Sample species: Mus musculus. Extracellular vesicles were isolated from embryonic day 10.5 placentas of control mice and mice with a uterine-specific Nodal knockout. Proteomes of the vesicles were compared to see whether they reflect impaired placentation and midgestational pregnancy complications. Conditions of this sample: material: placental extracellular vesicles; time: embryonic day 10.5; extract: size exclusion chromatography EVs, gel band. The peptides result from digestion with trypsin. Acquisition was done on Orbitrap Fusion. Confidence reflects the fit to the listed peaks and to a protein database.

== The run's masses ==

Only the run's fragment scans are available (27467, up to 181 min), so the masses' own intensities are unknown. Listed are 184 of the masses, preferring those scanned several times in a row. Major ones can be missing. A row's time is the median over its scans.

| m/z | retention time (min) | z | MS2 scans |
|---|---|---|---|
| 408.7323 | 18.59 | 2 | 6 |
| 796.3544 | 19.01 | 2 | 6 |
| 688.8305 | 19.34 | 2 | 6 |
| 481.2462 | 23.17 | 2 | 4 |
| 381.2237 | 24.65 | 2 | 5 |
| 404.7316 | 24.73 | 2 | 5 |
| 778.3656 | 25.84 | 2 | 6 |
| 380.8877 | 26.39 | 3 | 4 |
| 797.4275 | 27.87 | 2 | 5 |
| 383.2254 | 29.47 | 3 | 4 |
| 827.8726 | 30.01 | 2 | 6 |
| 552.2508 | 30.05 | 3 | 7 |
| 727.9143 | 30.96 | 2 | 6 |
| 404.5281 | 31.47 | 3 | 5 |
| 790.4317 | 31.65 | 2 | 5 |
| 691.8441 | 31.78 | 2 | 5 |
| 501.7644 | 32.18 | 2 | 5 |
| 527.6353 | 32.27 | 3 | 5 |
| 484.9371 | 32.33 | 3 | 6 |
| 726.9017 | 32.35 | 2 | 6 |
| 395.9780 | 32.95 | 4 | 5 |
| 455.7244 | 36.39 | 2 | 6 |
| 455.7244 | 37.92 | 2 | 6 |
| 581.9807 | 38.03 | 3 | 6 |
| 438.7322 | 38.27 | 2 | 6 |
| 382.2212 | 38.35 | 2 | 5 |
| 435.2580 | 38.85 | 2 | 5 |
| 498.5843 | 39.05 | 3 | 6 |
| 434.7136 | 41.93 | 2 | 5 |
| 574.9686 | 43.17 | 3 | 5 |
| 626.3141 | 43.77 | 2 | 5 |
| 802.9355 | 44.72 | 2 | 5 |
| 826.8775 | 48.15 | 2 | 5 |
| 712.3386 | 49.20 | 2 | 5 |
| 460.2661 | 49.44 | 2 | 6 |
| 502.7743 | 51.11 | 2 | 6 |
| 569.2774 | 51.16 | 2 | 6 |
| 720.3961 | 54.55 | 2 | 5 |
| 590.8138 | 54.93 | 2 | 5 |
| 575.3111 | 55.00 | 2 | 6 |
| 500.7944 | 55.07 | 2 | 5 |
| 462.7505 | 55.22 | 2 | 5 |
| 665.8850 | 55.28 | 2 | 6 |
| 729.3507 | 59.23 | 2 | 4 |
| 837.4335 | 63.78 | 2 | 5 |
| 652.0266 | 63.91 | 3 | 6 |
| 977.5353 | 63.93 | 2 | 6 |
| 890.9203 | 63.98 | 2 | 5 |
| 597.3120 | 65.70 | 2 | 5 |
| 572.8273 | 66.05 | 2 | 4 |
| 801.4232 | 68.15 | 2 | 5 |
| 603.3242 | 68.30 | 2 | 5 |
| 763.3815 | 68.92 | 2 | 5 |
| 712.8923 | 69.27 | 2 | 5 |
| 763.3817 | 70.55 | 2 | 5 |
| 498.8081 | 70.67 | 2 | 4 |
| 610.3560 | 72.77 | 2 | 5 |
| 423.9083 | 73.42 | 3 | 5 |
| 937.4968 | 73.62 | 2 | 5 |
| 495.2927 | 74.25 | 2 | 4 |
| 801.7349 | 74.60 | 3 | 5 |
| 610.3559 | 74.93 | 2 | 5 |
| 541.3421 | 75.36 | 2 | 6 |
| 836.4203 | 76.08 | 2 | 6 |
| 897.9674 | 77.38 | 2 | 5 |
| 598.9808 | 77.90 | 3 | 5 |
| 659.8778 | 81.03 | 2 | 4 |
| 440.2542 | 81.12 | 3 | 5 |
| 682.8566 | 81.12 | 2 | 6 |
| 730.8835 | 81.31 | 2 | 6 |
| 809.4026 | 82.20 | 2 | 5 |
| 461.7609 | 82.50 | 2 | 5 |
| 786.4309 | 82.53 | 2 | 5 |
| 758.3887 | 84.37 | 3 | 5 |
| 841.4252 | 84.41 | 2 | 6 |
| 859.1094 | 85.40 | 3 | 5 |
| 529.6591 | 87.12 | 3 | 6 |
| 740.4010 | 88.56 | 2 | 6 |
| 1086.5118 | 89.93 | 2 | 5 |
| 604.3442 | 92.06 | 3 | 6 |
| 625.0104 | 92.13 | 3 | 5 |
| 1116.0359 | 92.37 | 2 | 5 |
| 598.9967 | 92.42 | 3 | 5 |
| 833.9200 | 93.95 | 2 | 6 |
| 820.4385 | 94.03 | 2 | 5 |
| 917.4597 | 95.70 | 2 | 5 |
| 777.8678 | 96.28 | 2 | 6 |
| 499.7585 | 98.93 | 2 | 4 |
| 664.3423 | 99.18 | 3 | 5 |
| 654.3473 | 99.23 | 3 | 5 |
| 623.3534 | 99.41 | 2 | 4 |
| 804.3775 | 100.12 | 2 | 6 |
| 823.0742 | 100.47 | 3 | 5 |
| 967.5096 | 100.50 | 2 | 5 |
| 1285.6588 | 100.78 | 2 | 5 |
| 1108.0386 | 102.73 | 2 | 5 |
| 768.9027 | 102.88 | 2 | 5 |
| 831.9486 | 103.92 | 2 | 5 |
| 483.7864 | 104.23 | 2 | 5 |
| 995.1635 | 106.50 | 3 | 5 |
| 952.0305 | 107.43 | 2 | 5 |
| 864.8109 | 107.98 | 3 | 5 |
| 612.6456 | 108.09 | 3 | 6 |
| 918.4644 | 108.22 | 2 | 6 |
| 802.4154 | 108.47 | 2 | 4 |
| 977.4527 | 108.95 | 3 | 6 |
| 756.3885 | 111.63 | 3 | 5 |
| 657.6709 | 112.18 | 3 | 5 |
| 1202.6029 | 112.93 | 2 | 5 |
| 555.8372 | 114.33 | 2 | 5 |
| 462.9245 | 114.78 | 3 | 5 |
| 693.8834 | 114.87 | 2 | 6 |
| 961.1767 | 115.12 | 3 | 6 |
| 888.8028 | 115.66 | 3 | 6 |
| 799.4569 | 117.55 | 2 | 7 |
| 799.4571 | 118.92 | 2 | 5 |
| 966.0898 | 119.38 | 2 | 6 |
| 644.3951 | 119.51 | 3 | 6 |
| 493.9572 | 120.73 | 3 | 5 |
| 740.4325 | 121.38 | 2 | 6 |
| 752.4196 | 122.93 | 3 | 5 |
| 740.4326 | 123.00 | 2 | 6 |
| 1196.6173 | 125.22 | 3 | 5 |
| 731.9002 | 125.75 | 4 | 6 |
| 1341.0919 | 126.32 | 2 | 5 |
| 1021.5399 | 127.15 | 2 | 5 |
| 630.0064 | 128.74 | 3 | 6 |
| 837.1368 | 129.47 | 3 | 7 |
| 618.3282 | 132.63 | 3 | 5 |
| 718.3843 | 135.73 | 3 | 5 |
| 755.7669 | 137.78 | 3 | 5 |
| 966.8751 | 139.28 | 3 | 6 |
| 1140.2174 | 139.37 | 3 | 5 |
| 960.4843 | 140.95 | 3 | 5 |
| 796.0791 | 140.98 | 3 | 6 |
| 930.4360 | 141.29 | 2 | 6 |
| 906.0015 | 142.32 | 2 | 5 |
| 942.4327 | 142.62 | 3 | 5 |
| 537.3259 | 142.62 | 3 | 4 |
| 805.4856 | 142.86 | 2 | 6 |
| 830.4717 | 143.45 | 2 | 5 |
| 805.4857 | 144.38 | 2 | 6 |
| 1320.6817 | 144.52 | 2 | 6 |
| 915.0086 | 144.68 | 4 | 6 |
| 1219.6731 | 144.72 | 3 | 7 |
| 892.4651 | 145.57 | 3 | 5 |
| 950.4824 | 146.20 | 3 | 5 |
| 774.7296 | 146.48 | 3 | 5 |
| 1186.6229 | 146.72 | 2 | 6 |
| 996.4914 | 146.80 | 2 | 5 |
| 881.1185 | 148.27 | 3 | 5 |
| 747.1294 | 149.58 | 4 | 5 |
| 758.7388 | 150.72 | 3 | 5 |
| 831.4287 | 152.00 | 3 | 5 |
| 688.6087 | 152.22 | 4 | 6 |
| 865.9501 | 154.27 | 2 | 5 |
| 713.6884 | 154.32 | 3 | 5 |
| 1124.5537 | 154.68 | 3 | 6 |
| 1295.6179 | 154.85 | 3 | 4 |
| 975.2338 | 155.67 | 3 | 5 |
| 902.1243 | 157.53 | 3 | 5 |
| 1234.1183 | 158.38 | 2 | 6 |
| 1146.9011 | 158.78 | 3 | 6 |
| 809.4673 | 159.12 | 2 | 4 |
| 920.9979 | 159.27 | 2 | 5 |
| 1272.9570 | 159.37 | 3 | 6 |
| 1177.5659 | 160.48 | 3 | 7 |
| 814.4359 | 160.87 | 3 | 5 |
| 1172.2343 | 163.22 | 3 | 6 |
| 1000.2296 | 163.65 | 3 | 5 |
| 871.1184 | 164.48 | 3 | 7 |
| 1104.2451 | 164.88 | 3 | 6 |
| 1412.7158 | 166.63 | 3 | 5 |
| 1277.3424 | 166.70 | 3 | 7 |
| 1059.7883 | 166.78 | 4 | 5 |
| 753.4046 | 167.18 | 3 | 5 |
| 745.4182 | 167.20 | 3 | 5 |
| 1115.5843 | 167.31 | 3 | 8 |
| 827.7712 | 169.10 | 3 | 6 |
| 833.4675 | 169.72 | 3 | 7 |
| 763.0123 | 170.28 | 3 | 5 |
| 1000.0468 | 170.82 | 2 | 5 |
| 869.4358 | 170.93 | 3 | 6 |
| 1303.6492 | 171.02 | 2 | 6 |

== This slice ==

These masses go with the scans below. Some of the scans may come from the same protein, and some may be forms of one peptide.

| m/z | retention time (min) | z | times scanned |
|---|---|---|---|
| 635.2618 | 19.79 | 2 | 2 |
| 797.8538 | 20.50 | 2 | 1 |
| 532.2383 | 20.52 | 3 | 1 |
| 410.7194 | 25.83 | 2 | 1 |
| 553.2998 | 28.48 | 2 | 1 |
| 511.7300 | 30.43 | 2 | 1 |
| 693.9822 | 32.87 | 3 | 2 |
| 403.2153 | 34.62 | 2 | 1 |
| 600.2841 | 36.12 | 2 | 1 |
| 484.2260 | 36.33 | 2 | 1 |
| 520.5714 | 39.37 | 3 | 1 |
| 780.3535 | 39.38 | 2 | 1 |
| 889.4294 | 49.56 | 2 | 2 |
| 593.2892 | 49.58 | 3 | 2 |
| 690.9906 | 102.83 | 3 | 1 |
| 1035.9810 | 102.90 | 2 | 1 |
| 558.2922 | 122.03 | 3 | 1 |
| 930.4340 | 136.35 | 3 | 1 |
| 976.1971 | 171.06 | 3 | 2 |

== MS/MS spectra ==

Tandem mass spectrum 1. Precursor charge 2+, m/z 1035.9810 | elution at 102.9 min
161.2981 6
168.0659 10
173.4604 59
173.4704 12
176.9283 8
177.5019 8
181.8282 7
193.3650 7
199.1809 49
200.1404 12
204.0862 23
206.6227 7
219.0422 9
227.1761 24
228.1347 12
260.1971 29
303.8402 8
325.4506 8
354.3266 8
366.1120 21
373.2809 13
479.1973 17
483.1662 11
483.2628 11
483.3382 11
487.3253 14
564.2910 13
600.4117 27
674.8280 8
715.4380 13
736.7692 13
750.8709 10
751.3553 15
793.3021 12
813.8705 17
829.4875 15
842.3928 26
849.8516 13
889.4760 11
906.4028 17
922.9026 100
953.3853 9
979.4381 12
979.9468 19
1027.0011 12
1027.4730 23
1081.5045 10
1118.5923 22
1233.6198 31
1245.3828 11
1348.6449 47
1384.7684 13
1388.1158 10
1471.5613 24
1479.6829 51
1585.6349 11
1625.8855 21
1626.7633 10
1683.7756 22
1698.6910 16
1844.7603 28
Top hit: LIC[+58.0055]GFMDDC[+58.0055]KNDINLLK, fairly confident, 90%
What each peak is: 199.18 -> a(2) | 200.14 -> internal IN-28 | 219.04 -> internal C[+58.0055]G | 227.18 -> b(2) | 228.13 -> internal IN | 260.20 -> y(2) | 366.11 -> internal C[+58.0055]GF | 373.28 -> y(3) | 479.20 -> internal IC[+58.0055]GF | 487.33 -> y(4) | 600.41 -> y(5) | 674.83 -> y(11)(2+) | 715.44 -> y(6) | 829.49 -> y(7) | 842.39 -> y(14)(2+) | 849.85 -> b(14)(2+) | 922.90 -> y(15)(2+) | 953.39 -> b(8) | 979.44 -> y(16)(2+) | 979.95 -> y(16)(2+) isotope | 1027.47 -> precursor-17(2+) | 1118.59 -> y(9) | 1233.62 -> y(10) | 1348.64 -> y(11) | 1471.56 -> b(12) | 1479.68 -> y(12) | 1626.76 -> y(13) | 1683.78 -> y(14) | 1698.69 -> b(14)

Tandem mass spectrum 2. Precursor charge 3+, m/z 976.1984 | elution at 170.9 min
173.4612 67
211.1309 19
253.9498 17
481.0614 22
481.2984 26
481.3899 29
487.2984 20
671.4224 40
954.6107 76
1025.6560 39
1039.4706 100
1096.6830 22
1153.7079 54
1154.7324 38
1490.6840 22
Top hit: VEPGGGAAEEAAPPWALGLGAAGLLALAAVAR, fairly confident, 90%
What each peak is: 487.30 -> y(5) | 671.42 -> y(7) | 954.61 -> y(10) | 1025.66 -> y(11) | 1039.47 -> b(12) | 1096.68 -> y(12) | 1153.71 -> y(13) | 1490.68 -> b(16)

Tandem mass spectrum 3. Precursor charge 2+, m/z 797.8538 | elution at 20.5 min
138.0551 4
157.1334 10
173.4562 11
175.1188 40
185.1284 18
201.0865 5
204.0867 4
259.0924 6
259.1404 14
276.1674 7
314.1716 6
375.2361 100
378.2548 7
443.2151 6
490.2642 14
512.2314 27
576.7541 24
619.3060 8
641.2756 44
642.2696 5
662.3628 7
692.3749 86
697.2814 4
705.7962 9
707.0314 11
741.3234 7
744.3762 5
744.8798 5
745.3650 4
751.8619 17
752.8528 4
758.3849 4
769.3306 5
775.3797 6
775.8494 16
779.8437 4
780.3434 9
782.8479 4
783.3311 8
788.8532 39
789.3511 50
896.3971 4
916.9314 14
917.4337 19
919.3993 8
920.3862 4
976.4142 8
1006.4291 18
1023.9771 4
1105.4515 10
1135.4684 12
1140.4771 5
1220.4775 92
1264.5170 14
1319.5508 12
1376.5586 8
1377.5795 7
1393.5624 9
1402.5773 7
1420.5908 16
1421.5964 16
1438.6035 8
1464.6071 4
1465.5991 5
Top hit: LAEEESC[+58.0055]REDVTR, fairly confident, 90%
What each peak is: 157.13 -> a(2) | 175.12 -> y(1) | 185.13 -> b(2) | 201.09 -> internal AE | 259.09 -> internal EE | 259.14 -> y(2)-17 | 276.17 -> y(2) | 314.17 -> b(3) | 375.24 -> y(3) | 443.22 -> b(4) | 490.26 -> y(4) | 512.23 -> y(8)(2+) | 576.75 -> y(9)(2+) | 619.31 -> y(5) | 641.28 -> y(10)(2+) | 697.28 -> y(11)-17(2+) | 705.80 -> y(11)(2+) | 758.38 -> y(6)-17 | 788.85 -> precursor-18(2+) | 789.35 -> precursor-17(2+) | 919.40 -> y(7)-17 | 976.41 -> b(8) | 1006.43 -> y(8)-17 | 1105.45 -> b(9) | 1135.47 -> y(9)-17 | 1220.48 -> b(10) | 1264.52 -> y(10)-17 | 1319.55 -> b(11) | 1393.56 -> y(11)-17 | 1402.58 -> b(12)-18 | 1420.59 -> b(12) | 1421.60 -> b(12) isotope | 1464.61 -> y(12)-17 | 1465.60 -> y(12)-17 isotope

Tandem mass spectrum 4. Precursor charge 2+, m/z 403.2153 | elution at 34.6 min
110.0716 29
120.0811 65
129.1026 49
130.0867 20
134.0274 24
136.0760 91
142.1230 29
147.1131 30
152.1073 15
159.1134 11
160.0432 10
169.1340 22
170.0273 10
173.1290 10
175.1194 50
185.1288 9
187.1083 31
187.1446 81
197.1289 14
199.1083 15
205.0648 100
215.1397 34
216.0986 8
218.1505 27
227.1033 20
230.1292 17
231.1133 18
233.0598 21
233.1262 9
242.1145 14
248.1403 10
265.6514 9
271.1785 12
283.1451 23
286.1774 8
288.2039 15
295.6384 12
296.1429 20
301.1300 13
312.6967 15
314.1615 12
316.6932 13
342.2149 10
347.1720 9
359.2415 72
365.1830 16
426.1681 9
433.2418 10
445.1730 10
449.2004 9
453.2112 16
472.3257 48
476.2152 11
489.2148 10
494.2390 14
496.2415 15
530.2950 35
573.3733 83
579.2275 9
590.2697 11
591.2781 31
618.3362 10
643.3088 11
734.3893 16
Top hit: AC[+58.0055]TIAIR, fairly confident, 90%
What each peak is: 175.12 -> y(1) | 205.06 -> a(2) | 233.06 -> b(2) | 271.18 -> y(2)-17 | 286.18 -> internal TIA | 288.20 -> y(2) | 342.21 -> y(3)-17 | 359.24 -> y(3) | 472.33 -> y(4) | 573.37 -> y(5) | 734.39 -> y(6)

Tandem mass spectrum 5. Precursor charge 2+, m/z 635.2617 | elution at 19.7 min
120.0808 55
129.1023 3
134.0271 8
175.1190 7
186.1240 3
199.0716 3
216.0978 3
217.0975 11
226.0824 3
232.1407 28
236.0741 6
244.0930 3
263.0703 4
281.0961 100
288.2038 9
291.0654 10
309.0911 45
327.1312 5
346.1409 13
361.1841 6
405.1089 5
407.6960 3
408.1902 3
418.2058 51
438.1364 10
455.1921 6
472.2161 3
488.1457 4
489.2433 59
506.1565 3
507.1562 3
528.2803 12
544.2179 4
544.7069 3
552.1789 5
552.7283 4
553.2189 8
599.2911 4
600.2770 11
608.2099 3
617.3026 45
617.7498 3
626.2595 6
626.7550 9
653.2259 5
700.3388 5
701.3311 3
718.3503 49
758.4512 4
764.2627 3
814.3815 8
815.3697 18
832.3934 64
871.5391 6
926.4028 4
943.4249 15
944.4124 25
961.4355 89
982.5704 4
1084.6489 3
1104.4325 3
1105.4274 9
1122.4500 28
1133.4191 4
Top hit: FC[+58.0055]ENTQAGEGR, fairly confident, 90%
What each peak is: 120.08 -> Imm-F | 175.12 -> y(1) | 216.10 -> internal NT | 226.08 -> internal EN-18 | 232.14 -> y(2) | 244.09 -> internal EN | 263.07 -> internal C[+58.0055]E-28 | 281.10 -> a(2) | 291.07 -> internal C[+58.0055]E | 309.09 -> b(2) | 361.18 -> y(3) | 405.11 -> internal C[+58.0055]EN | 407.70 -> y(8)-18(2+) | 408.19 -> y(8)-17(2+) | 418.21 -> y(4) | 438.14 -> b(3) | 472.22 -> y(5)-17 | 489.24 -> y(5) | 506.16 -> internal C[+58.0055]ENT | 552.18 -> b(4) | 552.73 -> y(10)-18(2+) | 553.22 -> y(10)-17(2+) | 599.29 -> y(6)-18 | 600.28 -> y(6)-17 | 617.30 -> y(6) | 626.26 -> precursor-18(2+) | 626.76 -> precursor-17(2+) | 653.23 -> b(5) | 700.34 -> y(7)-18 | 701.33 -> y(7)-18 isotope | 718.35 -> y(7) | 764.26 -> b(6)-17 | 814.38 -> y(8)-18 | 815.37 -> y(8)-17 | 832.39 -> y(8) | 943.42 -> y(9)-18 | 944.41 -> y(9)-17 | 961.44 -> y(9) | 1104.43 -> y(10)-18 | 1105.43 -> y(10)-17 | 1122.45 -> y(10)

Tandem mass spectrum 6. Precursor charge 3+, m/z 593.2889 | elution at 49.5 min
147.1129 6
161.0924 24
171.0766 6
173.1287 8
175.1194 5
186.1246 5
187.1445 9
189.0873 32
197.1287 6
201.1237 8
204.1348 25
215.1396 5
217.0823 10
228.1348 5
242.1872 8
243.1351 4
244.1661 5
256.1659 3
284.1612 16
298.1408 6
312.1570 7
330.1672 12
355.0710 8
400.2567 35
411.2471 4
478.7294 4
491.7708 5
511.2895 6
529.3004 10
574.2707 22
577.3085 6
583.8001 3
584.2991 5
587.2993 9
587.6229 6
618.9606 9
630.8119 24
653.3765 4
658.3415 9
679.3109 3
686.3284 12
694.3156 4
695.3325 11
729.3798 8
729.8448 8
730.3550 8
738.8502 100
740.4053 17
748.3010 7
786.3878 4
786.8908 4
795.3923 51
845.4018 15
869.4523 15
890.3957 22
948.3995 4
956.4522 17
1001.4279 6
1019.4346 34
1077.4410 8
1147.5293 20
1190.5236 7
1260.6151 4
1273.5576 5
Top hit: STISEIKEC[+58.0055]AEEPVGK, fairly confident, 90%
What each peak is: 147.11 -> y(1) | 161.09 -> a(2) | 171.08 -> b(2)-18 | 173.13 -> internal IS-28 | 186.12 -> y(2)-18 | 187.14 -> internal TI-28 | 189.09 -> b(2) | 197.13 -> internal PV | 201.12 -> internal IS | 204.13 -> y(2) | 215.14 -> internal TI | 217.08 -> internal SE | 242.19 -> internal IK | 243.14 -> internal EI | 284.16 -> b(3)-18 | 312.16 -> internal ISE-18 | 330.17 -> internal ISE | 400.26 -> y(4) | 511.29 -> y(5)-18 | 529.30 -> y(5) | 574.27 -> y(10)(2+) | 630.81 -> y(11)(2+) | 658.34 -> y(6) | 686.33 -> y(12)-18(2+) | 695.33 -> y(12)(2+) | 729.38 -> y(7) | 738.85 -> y(13)(2+) | 786.39 -> y(14)-18(2+) | 786.89 -> y(14)-18(2+) isotope | 795.39 -> y(14)(2+) | 890.40 -> y(8) | 1001.43 -> y(9)-18 | 1019.43 -> y(9) | 1147.53 -> y(10) | 1260.62 -> y(11)

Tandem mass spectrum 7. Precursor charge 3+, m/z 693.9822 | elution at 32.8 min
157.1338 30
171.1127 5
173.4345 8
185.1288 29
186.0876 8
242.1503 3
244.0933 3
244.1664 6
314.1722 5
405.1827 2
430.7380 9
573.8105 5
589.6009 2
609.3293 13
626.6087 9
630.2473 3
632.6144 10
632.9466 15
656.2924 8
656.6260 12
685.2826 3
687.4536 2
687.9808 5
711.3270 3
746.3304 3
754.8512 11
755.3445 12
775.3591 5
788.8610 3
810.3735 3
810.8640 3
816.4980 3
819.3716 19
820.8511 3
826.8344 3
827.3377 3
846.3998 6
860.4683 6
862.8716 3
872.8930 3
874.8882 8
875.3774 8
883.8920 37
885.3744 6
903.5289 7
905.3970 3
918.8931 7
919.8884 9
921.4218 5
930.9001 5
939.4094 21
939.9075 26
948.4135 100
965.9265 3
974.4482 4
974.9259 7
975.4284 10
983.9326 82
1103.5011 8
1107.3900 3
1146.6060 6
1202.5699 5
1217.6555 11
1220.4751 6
Against scan 3, the neutral mass is about 485.23 Da heavier. The peaks in common include scan 3's b(2), b(3) and b(10). Moved by the same mass, divided by the ion's charge: that scan's y(3) to 860.47 (y(7) here), y(8)(2+) to 754.85 (y(12)(2+) here), y(9)(2+) to 819.37 (y(13)(2+) here), y(10)(2+) to 883.89 (y(14)(2+) here), y(11)(2+) to 948.41 (y(15)(2+) here).
Top hit: LAEEESC[+58.0055]REDVTRVC[+58.0055]PK, fairly confident, 90%
What each peak is: 157.13 -> a(2) | 185.13 -> b(2) | 244.17 -> y(2) | 314.17 -> b(3) | 405.18 -> y(3) | 430.74 -> y(7)(2+) | 589.60 -> y(14)(3+) | 632.61 -> y(15)(3+) | 632.95 -> y(15)(3+) isotope | 656.29 -> y(16)(3+) | 656.63 -> y(16)(3+) isotope | 687.98 -> precursor-18(3+) | 711.33 -> y(11)(2+) | 746.33 -> y(12)-17(2+) | 754.85 -> y(12)(2+) | 755.34 -> y(12)(2+) isotope | 810.86 -> y(13)-17(2+) | 819.37 -> y(13)(2+) | 860.47 -> y(7) | 874.89 -> y(14)-18(2+) | 875.38 -> y(14)-17(2+) | 883.89 -> y(14)(2+) | 918.89 -> b(15)(2+) | 939.41 -> y(15)-18(2+) | 939.91 -> y(15)-17(2+) | 948.41 -> y(15)(2+) | 974.93 -> y(16)-18(2+) | 975.43 -> y(16)-18(2+) isotope | 983.93 -> y(16)(2+) | 1220.48 -> b(10)

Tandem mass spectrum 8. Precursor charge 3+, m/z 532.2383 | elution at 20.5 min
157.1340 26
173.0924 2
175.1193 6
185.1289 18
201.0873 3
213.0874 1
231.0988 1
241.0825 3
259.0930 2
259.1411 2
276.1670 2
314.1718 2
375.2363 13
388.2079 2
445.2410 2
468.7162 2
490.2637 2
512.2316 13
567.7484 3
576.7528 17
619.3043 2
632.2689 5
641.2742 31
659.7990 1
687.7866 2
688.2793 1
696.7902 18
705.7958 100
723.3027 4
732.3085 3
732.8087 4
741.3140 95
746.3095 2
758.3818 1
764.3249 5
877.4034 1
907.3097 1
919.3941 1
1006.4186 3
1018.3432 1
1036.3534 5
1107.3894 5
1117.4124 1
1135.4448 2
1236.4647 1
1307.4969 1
Same neutral mass as scan 3, at another charge and at about the same time. Recurring here: that scan's y(2), y(3), y(4), y(5), y(8)(2+), y(9)(2+), y(10)(2+) and y(11)(2+).
Top hit: LAEEESC[+58.0055]REDVTR, fairly confident, 90%
What each peak is: 157.13 -> a(2) | 173.09 -> internal AE-28 | 175.12 -> y(1) | 185.13 -> b(2) | 201.09 -> internal AE | 231.10 -> internal EE-28 | 241.08 -> internal EE-18 | 259.09 -> internal EE | 259.14 -> y(2)-17 | 276.17 -> y(2) | 314.17 -> b(3) | 375.24 -> y(3) | 388.21 -> y(6)(2+) | 468.72 -> y(7)(2+) | 490.26 -> y(4) | 512.23 -> y(8)(2+) | 567.75 -> y(9)-18(2+) | 576.75 -> y(9)(2+) | 619.30 -> y(5) | 632.27 -> y(10)-18(2+) | 641.27 -> y(10)(2+) | 696.79 -> y(11)-18(2+) | 705.80 -> y(11)(2+) | 732.31 -> y(12)-18(2+) | 732.81 -> y(12)-18(2+) isotope | 741.31 -> y(12)(2+) | 758.38 -> y(6)-17 | 919.39 -> y(7)-17

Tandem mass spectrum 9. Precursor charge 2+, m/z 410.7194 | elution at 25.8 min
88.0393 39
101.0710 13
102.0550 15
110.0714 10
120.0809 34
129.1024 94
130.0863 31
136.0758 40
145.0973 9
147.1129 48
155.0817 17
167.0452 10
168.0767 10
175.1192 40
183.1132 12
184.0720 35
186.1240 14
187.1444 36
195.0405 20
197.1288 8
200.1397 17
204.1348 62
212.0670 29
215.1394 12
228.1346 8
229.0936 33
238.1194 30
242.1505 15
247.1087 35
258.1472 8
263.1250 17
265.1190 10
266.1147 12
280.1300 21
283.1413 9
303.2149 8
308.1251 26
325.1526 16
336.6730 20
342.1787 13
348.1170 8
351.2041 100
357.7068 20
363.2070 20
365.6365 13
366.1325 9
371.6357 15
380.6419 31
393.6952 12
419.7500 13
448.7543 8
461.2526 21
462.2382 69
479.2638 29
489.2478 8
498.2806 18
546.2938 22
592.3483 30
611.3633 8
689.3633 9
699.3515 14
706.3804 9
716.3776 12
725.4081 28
Top hit: NNLQFGK, confident, 99%
What each peak is: 101.07 -> Imm-Q | 120.08 -> Imm-F | 129.10 -> y(1)-18 | 130.09 -> y(1)-17 | 147.11 -> y(1) | 186.12 -> y(2)-18 | 204.13 -> y(2) | 212.07 -> b(2)-17 | 229.09 -> b(2) | 325.15 -> b(3)-17 | 342.18 -> b(3) | 351.20 -> y(3) | 461.25 -> y(4)-18 | 462.24 -> y(4)-17 | 479.26 -> y(4) | 592.35 -> y(5) | 689.36 -> y(6)-17

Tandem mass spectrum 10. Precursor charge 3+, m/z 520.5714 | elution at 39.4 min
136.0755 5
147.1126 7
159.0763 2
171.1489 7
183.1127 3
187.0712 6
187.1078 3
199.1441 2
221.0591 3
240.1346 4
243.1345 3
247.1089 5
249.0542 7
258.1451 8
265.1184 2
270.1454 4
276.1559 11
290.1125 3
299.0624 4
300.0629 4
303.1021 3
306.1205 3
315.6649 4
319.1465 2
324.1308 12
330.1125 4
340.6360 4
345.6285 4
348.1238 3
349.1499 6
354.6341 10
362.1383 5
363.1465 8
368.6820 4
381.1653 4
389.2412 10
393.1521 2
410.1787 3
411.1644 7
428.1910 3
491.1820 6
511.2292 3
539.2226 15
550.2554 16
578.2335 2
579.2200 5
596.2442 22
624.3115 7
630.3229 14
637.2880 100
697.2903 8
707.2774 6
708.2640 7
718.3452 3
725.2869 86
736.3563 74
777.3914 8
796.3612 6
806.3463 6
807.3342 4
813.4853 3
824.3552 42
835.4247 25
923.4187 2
Top hit: DAHSQGEVVSC[+58.0055]LEK, fairly confident, 90%
What each peak is: 147.11 -> y(1) | 159.08 -> a(2) | 171.15 -> internal VV-28 | 187.07 -> b(2) | 187.11 -> internal VS | 199.14 -> internal VV | 221.06 -> internal SC[+58.0055]-28 | 243.13 -> internal LE | 249.05 -> internal SC[+58.0055] | 258.15 -> y(2)-18 | 276.16 -> y(2) | 290.11 -> b(6)-17(2+) | 306.12 -> b(3)-18 | 319.15 -> y(5)(2+) | 324.13 -> b(3) | 330.11 -> internal VSC[+58.0055]-18 | 348.12 -> internal VSC[+58.0055] | 354.63 -> b(7)-17(2+) | 362.14 -> internal SC[+58.0055]L | 363.15 -> b(7)(2+) | 368.68 -> y(6)(2+) | 389.24 -> y(3) | 393.15 -> b(4)-18 | 410.18 -> internal HSQG | 411.16 -> b(4) | 491.18 -> internal SC[+58.0055]LE | 511.23 -> a(5) | 539.22 -> b(5) | 550.26 -> y(4) | 578.23 -> b(6)-18 | 579.22 -> b(6)-17 | 596.24 -> b(6) | 637.29 -> y(5) | 697.29 -> a(7) | 708.26 -> b(7)-17 | 718.35 -> y(6)-18 | 725.29 -> b(7) | 736.36 -> y(6) | 796.36 -> a(8) | 806.35 -> b(8)-18 | 807.33 -> b(8)-17 | 824.36 -> b(8) | 835.42 -> y(7) | 923.42 -> b(9)

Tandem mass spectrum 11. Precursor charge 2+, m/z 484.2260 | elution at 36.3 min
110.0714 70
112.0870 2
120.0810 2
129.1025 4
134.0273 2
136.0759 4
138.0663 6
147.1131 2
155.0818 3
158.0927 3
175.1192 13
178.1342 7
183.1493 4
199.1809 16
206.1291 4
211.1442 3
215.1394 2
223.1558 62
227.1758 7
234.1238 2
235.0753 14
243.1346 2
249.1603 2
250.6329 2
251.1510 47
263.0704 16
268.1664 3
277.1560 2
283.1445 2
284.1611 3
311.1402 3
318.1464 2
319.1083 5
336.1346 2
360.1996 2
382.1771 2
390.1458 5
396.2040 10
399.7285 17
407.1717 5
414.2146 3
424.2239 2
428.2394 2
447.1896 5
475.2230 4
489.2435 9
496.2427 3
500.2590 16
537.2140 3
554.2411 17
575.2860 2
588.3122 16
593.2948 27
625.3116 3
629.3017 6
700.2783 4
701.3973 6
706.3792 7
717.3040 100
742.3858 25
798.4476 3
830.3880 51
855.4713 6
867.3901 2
Top hit: HLYFAC[+58.0055]R, fairly confident, 90%
What each peak is: 110.07 -> Imm-H | 112.09 -> Imm-R-17 | 120.08 -> Imm-F | 136.08 -> Imm-Y | 158.09 -> y(1)-17 | 175.12 -> y(1) | 223.16 -> a(2) | 249.16 -> internal LY-28 | 251.15 -> b(2) | 277.16 -> internal LY | 283.14 -> internal YF-28 | 311.14 -> internal YF | 319.11 -> y(2)-17 | 336.13 -> y(2) | 382.18 -> internal YFA | 390.15 -> y(3)-17 | 396.20 -> b(3)-18 | 407.17 -> y(3) | 414.21 -> b(3) | 424.22 -> internal LYF | 475.22 -> precursor-18(2+) | 537.21 -> y(4)-17 | 554.24 -> y(4) | 700.28 -> y(5)-17 | 717.30 -> y(5) | 830.39 -> y(6)

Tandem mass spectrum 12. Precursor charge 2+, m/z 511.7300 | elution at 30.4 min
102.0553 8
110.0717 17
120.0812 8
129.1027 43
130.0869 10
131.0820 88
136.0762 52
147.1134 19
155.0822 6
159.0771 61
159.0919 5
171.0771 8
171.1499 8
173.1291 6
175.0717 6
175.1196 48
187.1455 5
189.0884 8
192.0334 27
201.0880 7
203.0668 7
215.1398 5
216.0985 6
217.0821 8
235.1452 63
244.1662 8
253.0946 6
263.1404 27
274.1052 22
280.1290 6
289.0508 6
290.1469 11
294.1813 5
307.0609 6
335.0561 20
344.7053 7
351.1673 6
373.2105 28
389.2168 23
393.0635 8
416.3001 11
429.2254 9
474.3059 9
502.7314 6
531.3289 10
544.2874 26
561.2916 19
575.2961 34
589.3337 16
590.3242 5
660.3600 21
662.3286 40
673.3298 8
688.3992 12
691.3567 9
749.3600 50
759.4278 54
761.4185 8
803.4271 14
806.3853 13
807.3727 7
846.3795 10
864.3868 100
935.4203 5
Top hit: SADSSWVDR, confident, 99%
What each peak is: 131.08 -> a(2) | 159.08 -> b(2) | 159.09 -> Imm-W | 175.07 -> internal SS | 175.12 -> y(1) | 203.07 -> internal DS | 274.11 -> b(3) | 290.15 -> y(2) | 389.22 -> y(3) | 502.73 -> precursor-18(2+) | 575.30 -> y(4) | 662.33 -> y(5) | 749.36 -> y(6) | 846.38 -> y(7)-18 | 864.39 -> y(7) | 935.42 -> y(8)
Probable second peptide in the scan: YVVVSTPEK/2 at m/z 511.28, with 147.11 -> y(1) | 263.14 -> b(2) | 373.21 -> y(3) | 561.29 -> y(5) | 660.36 -> y(6) | 759.43 -> y(7)

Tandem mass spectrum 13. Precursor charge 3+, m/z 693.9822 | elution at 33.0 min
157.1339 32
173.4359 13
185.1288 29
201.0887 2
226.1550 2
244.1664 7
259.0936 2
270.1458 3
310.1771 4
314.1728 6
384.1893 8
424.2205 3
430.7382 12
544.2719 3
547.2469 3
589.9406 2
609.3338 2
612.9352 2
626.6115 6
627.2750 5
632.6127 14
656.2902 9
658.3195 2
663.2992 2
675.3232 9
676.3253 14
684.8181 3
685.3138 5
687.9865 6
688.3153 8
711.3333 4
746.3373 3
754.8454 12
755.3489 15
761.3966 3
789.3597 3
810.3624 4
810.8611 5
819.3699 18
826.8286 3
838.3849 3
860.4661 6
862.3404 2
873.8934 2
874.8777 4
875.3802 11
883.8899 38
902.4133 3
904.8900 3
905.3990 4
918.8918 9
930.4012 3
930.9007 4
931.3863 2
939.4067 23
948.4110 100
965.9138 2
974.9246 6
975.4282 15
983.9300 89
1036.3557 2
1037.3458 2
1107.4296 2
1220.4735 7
The same precursor as scan 7 and at about the same time. The peaks in common include scan 7's y(11)(2+), y(12)(2+), y(13)(2+), y(14)(2+), y(15)(2+), y(15)(3+), y(16)(2+) and y(16)(3+).
Top hit: LAEEESC[+58.0055]REDVTRVC[+58.0055]PK, fairly confident, 90%
What each peak is: 157.13 -> a(2) | 185.13 -> b(2) | 201.09 -> internal AE | 226.16 -> y(2)-18 | 244.17 -> y(2) | 259.09 -> internal EE | 314.17 -> b(3) | 430.74 -> y(7)(2+) | 632.61 -> y(15)(3+) | 656.29 -> y(16)(3+) | 687.99 -> precursor-18(3+) | 688.32 -> precursor-17(3+) | 711.33 -> y(11)(2+) | 746.34 -> y(12)-17(2+) | 754.85 -> y(12)(2+) | 755.35 -> y(12)(2+) isotope | 761.40 -> y(6) | 810.36 -> y(13)-18(2+) | 810.86 -> y(13)-17(2+) | 819.37 -> y(13)(2+) | 838.38 -> b(14)(2+) | 860.47 -> y(7) | 874.88 -> y(14)-18(2+) | 875.38 -> y(14)-17(2+) | 883.89 -> y(14)(2+) | 918.89 -> b(15)(2+) | 939.41 -> y(15)-18(2+) | 948.41 -> y(15)(2+) | 974.92 -> y(16)-18(2+) | 975.43 -> y(16)-18(2+) isotope | 983.93 -> y(16)(2+) | 1220.47 -> b(10)

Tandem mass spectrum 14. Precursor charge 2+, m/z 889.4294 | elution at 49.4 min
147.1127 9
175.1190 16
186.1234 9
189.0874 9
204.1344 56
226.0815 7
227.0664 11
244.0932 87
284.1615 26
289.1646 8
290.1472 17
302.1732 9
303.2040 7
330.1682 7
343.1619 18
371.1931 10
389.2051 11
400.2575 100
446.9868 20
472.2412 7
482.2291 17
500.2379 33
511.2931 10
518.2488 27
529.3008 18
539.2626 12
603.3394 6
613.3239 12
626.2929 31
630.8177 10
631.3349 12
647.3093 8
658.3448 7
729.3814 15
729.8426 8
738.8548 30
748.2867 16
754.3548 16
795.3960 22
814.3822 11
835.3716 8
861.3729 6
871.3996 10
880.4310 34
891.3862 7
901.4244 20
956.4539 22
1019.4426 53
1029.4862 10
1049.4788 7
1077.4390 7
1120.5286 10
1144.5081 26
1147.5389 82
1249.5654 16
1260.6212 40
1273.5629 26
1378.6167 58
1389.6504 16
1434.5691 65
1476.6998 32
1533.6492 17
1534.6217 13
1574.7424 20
The same neutral mass as scan 6, in a different charge state and at about the same time. Shared peaks include that scan's y(6), y(7), y(9), y(10), y(11), y(11)(2+), y(13)(2+) and y(14)(2+).
Top hit: STISEIKEC[+58.0055]AEEPVGK, fairly confident, 90%
What each peak is: 147.11 -> y(1) | 186.12 -> y(2)-18 | 189.09 -> b(2) | 204.13 -> y(2) | 284.16 -> b(3)-18 | 302.17 -> b(3) | 303.20 -> y(3) | 330.17 -> internal ISE | 371.19 -> b(4)-18 | 389.21 -> b(4) | 400.26 -> y(4) | 500.24 -> b(5)-18 | 511.29 -> y(5)-18 | 518.25 -> b(5) | 529.30 -> y(5) | 603.34 -> a(6) | 613.32 -> b(6)-18 | 630.82 -> y(11)(2+) | 631.33 -> b(6) | 658.34 -> y(6) | 729.38 -> y(7) | 738.85 -> y(13)(2+) | 795.40 -> y(14)(2+) | 880.43 -> precursor-18(2+) | 1019.44 -> y(9) | 1049.48 -> b(9) | 1120.53 -> b(10) | 1147.54 -> y(10) | 1249.57 -> b(11) | 1260.62 -> y(11) | 1378.62 -> b(12) | 1389.65 -> y(12) | 1476.70 -> y(13) | 1574.74 -> b(14)

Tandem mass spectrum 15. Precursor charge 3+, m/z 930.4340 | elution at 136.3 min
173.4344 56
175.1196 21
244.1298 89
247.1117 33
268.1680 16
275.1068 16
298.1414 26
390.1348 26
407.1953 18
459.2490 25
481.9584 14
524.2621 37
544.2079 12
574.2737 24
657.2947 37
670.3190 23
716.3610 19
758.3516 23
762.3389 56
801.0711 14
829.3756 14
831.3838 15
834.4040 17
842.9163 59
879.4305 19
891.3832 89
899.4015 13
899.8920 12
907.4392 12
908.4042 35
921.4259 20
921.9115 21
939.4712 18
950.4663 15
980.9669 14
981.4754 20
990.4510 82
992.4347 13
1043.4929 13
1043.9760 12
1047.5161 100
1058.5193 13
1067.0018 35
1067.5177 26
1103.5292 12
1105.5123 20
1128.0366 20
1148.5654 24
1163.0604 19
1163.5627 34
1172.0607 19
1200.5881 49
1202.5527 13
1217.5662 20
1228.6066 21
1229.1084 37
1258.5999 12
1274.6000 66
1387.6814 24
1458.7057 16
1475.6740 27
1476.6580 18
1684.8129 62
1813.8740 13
Top hit: IC[+58.0055]DPGLTAFEPEALGNLVEGMDFHR, fairly confident, 90%
What each peak is: 175.12 -> y(1) | 247.11 -> a(2) | 268.17 -> internal PGL | 275.11 -> b(2) | 298.14 -> internal PEA | 390.13 -> b(3) | 459.25 -> y(3) | 544.21 -> b(5) | 574.27 -> y(4) | 657.29 -> b(6) | 758.35 -> b(7) | 762.34 -> y(6) | 829.38 -> b(8) | 834.40 -> y(15)-17(2+) | 842.92 -> y(15)(2+) | 891.38 -> y(7) | 907.44 -> y(16)(2+) | 980.97 -> y(17)(2+) | 981.48 -> y(17)(2+) isotope | 990.45 -> y(8) | 1067.00 -> y(19)(2+) | 1067.52 -> y(19)(2+) isotope | 1103.53 -> y(9) | 1200.59 -> y(22)(2+) | 1202.55 -> b(11) | 1217.57 -> y(10) | 1274.60 -> y(11) | 1387.68 -> y(12) | 1458.71 -> y(13) | 1684.81 -> y(15) | 1813.87 -> y(16)

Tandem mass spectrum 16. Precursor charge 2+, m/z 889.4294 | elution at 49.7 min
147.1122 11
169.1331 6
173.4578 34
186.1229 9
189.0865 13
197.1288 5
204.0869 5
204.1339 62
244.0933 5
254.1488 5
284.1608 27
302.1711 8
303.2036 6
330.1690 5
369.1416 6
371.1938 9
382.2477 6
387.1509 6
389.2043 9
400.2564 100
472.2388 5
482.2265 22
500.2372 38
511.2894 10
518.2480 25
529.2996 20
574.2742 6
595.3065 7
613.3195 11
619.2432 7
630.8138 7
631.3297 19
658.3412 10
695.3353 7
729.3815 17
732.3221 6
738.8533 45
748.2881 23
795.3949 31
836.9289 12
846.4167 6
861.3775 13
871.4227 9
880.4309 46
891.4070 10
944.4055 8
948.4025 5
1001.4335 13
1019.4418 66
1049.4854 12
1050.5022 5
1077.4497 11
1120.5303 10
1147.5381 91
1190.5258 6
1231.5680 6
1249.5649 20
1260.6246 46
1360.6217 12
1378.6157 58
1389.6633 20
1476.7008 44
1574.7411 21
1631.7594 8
Same precursor as scan 14 and at about the same time. The peaks in common include scan 14's y(9), y(10), y(11), y(11)(2+), y(12), y(13), y(13)(2+) and y(14)(2+).
Top hit: STISEIKEC[+58.0055]AEEPVGK, fairly confident, 90%
What each peak is: 147.11 -> y(1) | 169.13 -> internal PV-28 | 186.12 -> y(2)-18 | 189.09 -> b(2) | 197.13 -> internal PV | 204.13 -> y(2) | 254.15 -> internal PVG | 284.16 -> b(3)-18 | 302.17 -> b(3) | 303.20 -> y(3) | 330.17 -> internal ISE | 371.19 -> b(4)-18 | 382.25 -> y(4)-18 | 389.20 -> b(4) | 400.26 -> y(4) | 500.24 -> b(5)-18 | 511.29 -> y(5)-18 | 518.25 -> b(5) | 529.30 -> y(5) | 574.27 -> y(10)(2+) | 613.32 -> b(6)-18 | 630.81 -> y(11)(2+) | 631.33 -> b(6) | 658.34 -> y(6) | 695.34 -> y(12)(2+) | 729.38 -> y(7) | 738.85 -> y(13)(2+) | 795.39 -> y(14)(2+) | 880.43 -> precursor-18(2+) | 1001.43 -> y(9)-18 | 1019.44 -> y(9) | 1049.49 -> b(9) | 1050.50 -> b(9) isotope | 1120.53 -> b(10) | 1147.54 -> y(10) | 1231.57 -> b(11)-18 | 1249.56 -> b(11) | 1260.62 -> y(11) | 1378.62 -> b(12) | 1389.66 -> y(12) | 1476.70 -> y(13) | 1574.74 -> b(14) | 1631.76 -> b(15)

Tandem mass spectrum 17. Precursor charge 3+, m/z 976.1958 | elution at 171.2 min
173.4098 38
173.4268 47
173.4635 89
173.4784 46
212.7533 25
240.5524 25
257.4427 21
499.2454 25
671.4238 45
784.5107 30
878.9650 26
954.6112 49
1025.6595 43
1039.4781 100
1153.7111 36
The same precursor as scan 2 and at about the same time. Shared peaks include that scan's b(12), y(7), y(10), y(11) and y(13).
Top hit: VEPGGGAAEEAAPPWALGLGAAGLLALAAVAR, tentative, 60%
What each peak is: 671.42 -> y(7) | 784.51 -> y(8) | 954.61 -> y(10) | 1025.66 -> y(11) | 1039.48 -> b(12) | 1153.71 -> y(13)

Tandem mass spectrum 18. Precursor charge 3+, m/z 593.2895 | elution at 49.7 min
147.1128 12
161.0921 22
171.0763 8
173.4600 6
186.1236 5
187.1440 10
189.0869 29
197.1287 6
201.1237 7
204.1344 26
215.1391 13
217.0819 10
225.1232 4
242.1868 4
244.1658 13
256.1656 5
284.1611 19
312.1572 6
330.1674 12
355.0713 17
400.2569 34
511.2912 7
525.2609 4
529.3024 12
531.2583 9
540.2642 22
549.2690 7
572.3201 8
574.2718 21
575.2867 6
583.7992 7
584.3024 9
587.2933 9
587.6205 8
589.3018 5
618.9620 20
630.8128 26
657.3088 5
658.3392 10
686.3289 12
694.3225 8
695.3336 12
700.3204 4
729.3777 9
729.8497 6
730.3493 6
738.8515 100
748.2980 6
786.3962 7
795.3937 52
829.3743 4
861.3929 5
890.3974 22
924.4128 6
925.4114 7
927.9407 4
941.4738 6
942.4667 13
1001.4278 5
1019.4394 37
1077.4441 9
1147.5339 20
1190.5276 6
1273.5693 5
The same precursor as scan 6 and at about the same time. The peaks in common include that scan's y(8), y(9), y(10), y(10)(2+), y(11)(2+), y(12)(2+), y(13)(2+) and y(14)(2+).
Top hit: STISEIKEC[+58.0055]AEEPVGK, fairly confident, 90%
What each peak is: 147.11 -> y(1) | 161.09 -> a(2) | 171.08 -> b(2)-18 | 186.12 -> y(2)-18 | 187.14 -> internal TI-28 | 189.09 -> b(2) | 197.13 -> internal PV | 201.12 -> internal IS | 204.13 -> y(2) | 215.14 -> internal TI | 217.08 -> internal SE | 242.19 -> internal IK | 284.16 -> b(3)-18 | 312.16 -> internal ISE-18 | 330.17 -> internal ISE | 400.26 -> y(4) | 511.29 -> y(5)-18 | 529.30 -> y(5) | 574.27 -> y(10)(2+) | 587.29 -> precursor-18(3+) | 587.62 -> precursor-17(3+) | 630.81 -> y(11)(2+) | 658.34 -> y(6) | 686.33 -> y(12)-18(2+) | 695.33 -> y(12)(2+) | 729.38 -> y(7) | 729.85 -> y(13)-18(2+) | 730.35 -> y(13)-18(2+) isotope | 738.85 -> y(13)(2+) | 786.40 -> y(14)-18(2+) | 795.39 -> y(14)(2+) | 890.40 -> y(8) | 1001.43 -> y(9)-18 | 1019.44 -> y(9) | 1147.53 -> y(10)

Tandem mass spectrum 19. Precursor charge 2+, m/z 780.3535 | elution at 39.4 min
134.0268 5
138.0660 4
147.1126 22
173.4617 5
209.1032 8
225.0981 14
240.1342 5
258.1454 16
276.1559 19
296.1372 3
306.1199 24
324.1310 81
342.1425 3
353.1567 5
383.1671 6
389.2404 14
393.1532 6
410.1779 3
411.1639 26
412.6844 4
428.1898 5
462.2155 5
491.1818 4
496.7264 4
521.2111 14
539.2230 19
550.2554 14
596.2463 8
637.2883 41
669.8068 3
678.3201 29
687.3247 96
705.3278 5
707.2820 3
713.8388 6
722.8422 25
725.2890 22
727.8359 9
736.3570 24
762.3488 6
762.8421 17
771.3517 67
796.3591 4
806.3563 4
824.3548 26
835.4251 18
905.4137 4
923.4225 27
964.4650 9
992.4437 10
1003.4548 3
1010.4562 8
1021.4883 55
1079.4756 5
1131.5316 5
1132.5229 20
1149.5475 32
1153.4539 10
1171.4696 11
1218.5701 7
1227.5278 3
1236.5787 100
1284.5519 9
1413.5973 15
Same neutral mass as scan 10, in a different charge state and at about the same time. Recurring here: that scan's b(9), y(1), y(2), y(3), y(4), y(5), y(6) and y(7).
Top hit: DAHSQGEVVSC[+58.0055]LEK, fairly confident, 90%
What each peak is: 147.11 -> y(1) | 209.10 -> internal AH | 225.10 -> internal HS | 258.15 -> y(2)-18 | 276.16 -> y(2) | 296.14 -> a(3) | 306.12 -> b(3)-18 | 324.13 -> b(3) | 353.16 -> internal HSQ | 383.17 -> a(4) | 389.24 -> y(3) | 393.15 -> b(4)-18 | 410.18 -> internal HSQG | 411.16 -> b(4) | 412.68 -> b(8)(2+) | 462.22 -> b(9)(2+) | 491.18 -> internal SC[+58.0055]LE | 496.73 -> b(10)-18(2+) | 521.21 -> b(5)-18 | 539.22 -> b(5) | 550.26 -> y(4) | 596.25 -> b(6) | 637.29 -> y(5) | 678.32 -> y(12)-18(2+) | 687.32 -> y(12)(2+) | 713.84 -> y(13)-18(2+) | 722.84 -> y(13)(2+) | 725.29 -> b(7) | 736.36 -> y(6) | 771.35 -> precursor-18(2+) | 796.36 -> a(8) | 824.35 -> b(8) | 835.43 -> y(7) | 905.41 -> b(9)-18 | 923.42 -> b(9) | 964.47 -> y(8) | 992.44 -> b(10)-18 | 1010.46 -> b(10) | 1021.49 -> y(9) | 1131.53 -> y(10)-18 | 1132.52 -> y(10)-17 | 1149.55 -> y(10) | 1153.45 -> b(11)-18 | 1171.47 -> b(11) | 1218.57 -> y(11)-18 | 1236.58 -> y(11) | 1284.55 -> b(12) | 1413.60 -> b(13)

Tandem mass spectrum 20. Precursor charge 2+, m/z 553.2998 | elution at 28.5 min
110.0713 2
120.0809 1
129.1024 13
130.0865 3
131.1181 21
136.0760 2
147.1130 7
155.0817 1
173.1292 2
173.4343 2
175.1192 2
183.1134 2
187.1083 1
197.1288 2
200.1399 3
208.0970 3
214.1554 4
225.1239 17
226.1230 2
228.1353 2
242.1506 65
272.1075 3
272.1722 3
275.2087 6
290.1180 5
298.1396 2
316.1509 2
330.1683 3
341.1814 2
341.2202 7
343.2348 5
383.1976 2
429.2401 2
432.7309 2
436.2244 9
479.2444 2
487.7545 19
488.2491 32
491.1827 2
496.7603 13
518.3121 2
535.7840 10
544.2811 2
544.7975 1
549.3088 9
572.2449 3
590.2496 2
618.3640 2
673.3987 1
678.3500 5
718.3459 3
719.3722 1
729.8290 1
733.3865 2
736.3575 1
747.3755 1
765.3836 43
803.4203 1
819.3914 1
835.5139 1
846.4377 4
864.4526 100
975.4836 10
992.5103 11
Top hit: IQVSELC[+58.0055]KK, fairly confident, 90%
What each peak is: 129.10 -> y(1)-18 | 130.09 -> y(1)-17 | 147.11 -> y(1) | 187.11 -> internal VS | 200.14 -> internal QV-28 | 214.16 -> a(2) | 225.12 -> b(2)-17 | 226.12 -> b(2)-17 isotope | 228.14 -> internal QV | 242.15 -> b(2) | 275.21 -> y(2) | 290.12 -> internal C[+58.0055]K | 298.14 -> internal VSE-18 | 316.15 -> internal VSE | 330.17 -> internal SEL | 341.22 -> b(3) | 383.20 -> y(6)(2+) | 429.24 -> internal VSEL | 432.73 -> y(7)(2+) | 436.22 -> y(3) | 487.75 -> y(8)-18(2+) | 488.25 -> y(8)-17(2+) | 491.18 -> internal SELC[+58.0055] | 496.76 -> y(8)(2+) | 549.31 -> y(4) | 678.35 -> y(5) | 747.38 -> y(6)-18 | 765.38 -> y(6) | 846.44 -> y(7)-18 | 864.45 -> y(7) | 975.48 -> y(8)-17 | 992.51 -> y(8)

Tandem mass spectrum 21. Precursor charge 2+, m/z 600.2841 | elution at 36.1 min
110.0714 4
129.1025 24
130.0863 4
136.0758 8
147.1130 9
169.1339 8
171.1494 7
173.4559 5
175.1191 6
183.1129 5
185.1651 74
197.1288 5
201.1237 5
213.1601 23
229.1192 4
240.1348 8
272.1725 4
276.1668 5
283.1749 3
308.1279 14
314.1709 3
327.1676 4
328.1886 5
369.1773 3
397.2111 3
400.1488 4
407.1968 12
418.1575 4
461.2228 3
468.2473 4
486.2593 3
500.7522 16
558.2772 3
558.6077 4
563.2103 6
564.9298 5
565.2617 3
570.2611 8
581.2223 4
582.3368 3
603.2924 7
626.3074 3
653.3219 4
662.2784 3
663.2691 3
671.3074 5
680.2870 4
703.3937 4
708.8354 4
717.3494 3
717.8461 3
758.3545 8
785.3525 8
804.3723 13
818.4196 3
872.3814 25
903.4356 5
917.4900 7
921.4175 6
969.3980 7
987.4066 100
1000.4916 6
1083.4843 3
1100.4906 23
Top hit: VLDSNTYVC[+58.0055]K, fairly confident, 90%
What each peak is: 129.10 -> y(1)-18 | 130.09 -> y(1)-17 | 136.08 -> Imm-Y | 147.11 -> y(1) | 185.17 -> a(2) | 201.12 -> internal LD-28 | 213.16 -> b(2) | 229.12 -> internal LD | 308.13 -> y(2) | 328.19 -> b(3) | 397.21 -> b(4)-18 | 407.20 -> y(3) | 418.16 -> internal DSNT | 570.26 -> y(4) | 671.31 -> y(5) | 785.35 -> y(6) | 872.38 -> y(7) | 969.40 -> y(8)-18 | 987.41 -> y(8) | 1100.49 -> y(9)

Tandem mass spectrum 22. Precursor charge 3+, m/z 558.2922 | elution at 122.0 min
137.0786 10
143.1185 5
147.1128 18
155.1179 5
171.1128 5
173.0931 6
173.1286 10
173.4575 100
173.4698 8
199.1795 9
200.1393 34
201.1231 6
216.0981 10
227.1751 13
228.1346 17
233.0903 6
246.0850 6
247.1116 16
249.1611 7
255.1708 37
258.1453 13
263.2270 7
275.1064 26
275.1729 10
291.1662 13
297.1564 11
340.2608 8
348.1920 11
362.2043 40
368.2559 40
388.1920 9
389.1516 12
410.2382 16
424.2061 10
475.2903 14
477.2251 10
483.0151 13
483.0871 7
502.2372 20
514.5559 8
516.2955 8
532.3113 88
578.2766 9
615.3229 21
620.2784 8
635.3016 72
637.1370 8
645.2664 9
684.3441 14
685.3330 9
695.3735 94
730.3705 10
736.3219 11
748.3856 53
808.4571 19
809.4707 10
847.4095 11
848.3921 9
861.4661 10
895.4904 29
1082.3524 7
Top hit: NLC[+58.0055]LLYSLYGISQK, fairly confident, 90%
What each peak is: 143.12 -> internal GI-28 | 147.11 -> y(1) | 171.11 -> internal GI | 173.09 -> y(3)-17(2+) | 173.13 -> internal SL-28 | 199.18 -> internal LL-28 | 200.14 -> a(2) | 201.12 -> internal SL | 216.10 -> internal SQ | 227.18 -> internal LL | 228.13 -> b(2) | 247.11 -> internal LC[+58.0055]-28 | 258.15 -> y(2)-17 | 275.11 -> internal LC[+58.0055] | 275.17 -> y(2) | 348.19 -> y(6)(2+) | 362.20 -> y(3) | 388.19 -> internal LC[+58.0055]L | 389.15 -> b(3) | 475.29 -> y(4) | 502.24 -> b(4) | 532.31 -> y(5) | 615.32 -> b(5) | 695.37 -> y(6) | 808.46 -> y(7) | 809.47 -> y(7) isotope | 847.41 -> b(7)-18 | 848.39 -> b(7)-17 | 895.49 -> y(8)

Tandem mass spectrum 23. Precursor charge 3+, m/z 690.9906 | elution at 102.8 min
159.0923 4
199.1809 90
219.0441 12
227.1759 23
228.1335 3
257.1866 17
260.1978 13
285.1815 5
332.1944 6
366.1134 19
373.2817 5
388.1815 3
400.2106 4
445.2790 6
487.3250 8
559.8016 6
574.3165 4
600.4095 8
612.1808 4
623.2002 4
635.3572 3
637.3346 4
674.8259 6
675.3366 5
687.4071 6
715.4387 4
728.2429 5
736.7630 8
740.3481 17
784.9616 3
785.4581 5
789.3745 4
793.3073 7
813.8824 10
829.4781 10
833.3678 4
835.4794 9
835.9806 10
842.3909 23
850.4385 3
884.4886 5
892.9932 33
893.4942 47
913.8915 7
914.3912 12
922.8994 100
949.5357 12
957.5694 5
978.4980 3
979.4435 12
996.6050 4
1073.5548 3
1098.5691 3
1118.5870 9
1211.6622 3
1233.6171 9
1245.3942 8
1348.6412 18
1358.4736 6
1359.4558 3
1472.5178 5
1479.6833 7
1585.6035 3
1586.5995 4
The same neutral mass as scan 1, at another charge and at about the same time. The peaks in common include scan 1's y(9), y(10), y(11), y(11)(2+), y(12), y(14)(2+), y(15)(2+) and y(16)(2+).
Top hit: LIC[+58.0055]GFMDDC[+58.0055]KNDINLLK, fairly confident, 90%
What each peak is: 199.18 -> a(2) | 219.04 -> internal C[+58.0055]G | 227.18 -> b(2) | 228.13 -> internal IN | 260.20 -> y(2) | 366.11 -> internal C[+58.0055]GF | 373.28 -> y(3) | 487.33 -> y(4) | 559.80 -> y(9)(2+) | 600.41 -> y(5) | 674.83 -> y(11)(2+) | 675.34 -> y(11)(2+) isotope | 715.44 -> y(6) | 740.35 -> y(12)(2+) | 813.88 -> y(13)(2+) | 829.48 -> y(7) | 842.39 -> y(14)(2+) | 913.89 -> y(15)-18(2+) | 914.39 -> y(15)-17(2+) | 922.90 -> y(15)(2+) | 957.57 -> y(8) | 979.44 -> y(16)(2+) | 1118.59 -> y(9) | 1233.62 -> y(10) | 1348.64 -> y(11) | 1479.68 -> y(12)

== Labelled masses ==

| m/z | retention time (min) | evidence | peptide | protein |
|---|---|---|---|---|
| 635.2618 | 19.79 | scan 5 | FC[+58.0055]ENTQAGEGR | Glg1 |
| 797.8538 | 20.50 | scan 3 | LAEEESC[+58.0055]REDVTR | Glg1 |
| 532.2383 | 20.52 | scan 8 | LAEEESC[+58.0055]REDVTR | Glg1 |
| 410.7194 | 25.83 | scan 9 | NNLQFGK | Csf1r |
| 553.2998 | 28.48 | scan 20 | IQVSELC[+58.0055]KK | Glg1 |
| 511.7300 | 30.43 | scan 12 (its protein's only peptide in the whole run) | SADSSWVDR | Tmem144 (rests on one peptide) |
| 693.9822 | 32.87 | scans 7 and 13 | LAEEESC[+58.0055]REDVTRVC[+58.0055]PK | Glg1 |
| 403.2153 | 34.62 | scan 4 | AC[+58.0055]TIAIR | Acox1 |
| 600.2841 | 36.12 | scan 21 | VLDSNTYVC[+58.0055]K | Csf1r |
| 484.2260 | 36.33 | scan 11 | HLYFAC[+58.0055]R | Glg1 |
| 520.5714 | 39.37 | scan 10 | DAHSQGEVVSC[+58.0055]LEK | Glg1 |
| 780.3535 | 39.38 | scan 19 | DAHSQGEVVSC[+58.0055]LEK | Glg1 |
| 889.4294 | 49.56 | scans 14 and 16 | STISEIKEC[+58.0055]AEEPVGK | Glg1 |
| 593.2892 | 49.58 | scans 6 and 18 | STISEIKEC[+58.0055]AEEPVGK | Glg1 |
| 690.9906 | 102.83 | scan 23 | LIC[+58.0055]GFMDDC[+58.0055]KNDINLLK | Glg1 |
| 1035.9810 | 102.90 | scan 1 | LIC[+58.0055]GFMDDC[+58.0055]KNDINLLK | Glg1 |
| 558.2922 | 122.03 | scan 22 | NLC[+58.0055]LLYSLYGISQK | Acox1 |
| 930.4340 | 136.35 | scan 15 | IC[+58.0055]DPGLTAFEPEALGNLVEGMDFHR | Camk2d |
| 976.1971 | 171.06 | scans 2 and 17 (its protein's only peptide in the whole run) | VEPGGGAAEEAAPPWALGLGAAGLLALAAVAR | Cnnm3 (rests on one peptide) |

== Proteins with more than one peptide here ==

- Scans 1, 3, 5, 6, 7, 8, 10, 11, 13, 14, 16, 18, 19, 20 and 23: 8 peptides of Golgi apparatus protein 1 (Glg1, Q61543). These scans cover residues 108-124, 178-193, 229-245, 255-268, 281-289, 307-313 and 319-329 of its 1175 residues.
- Scans 4 and 22: 2 peptides of Peroxisomal acyl-coenzyme A oxidase 1 (Acox1, Q9R0H0). These scans cover residues 296-302 and 557-570 of its 661 residues.
- Scans 9 and 21: 2 peptides of Macrophage colony-stimulating factor 1 receptor (Csf1r, P09581). These scans cover residues 169-178 and 578-584 of its 977 residues.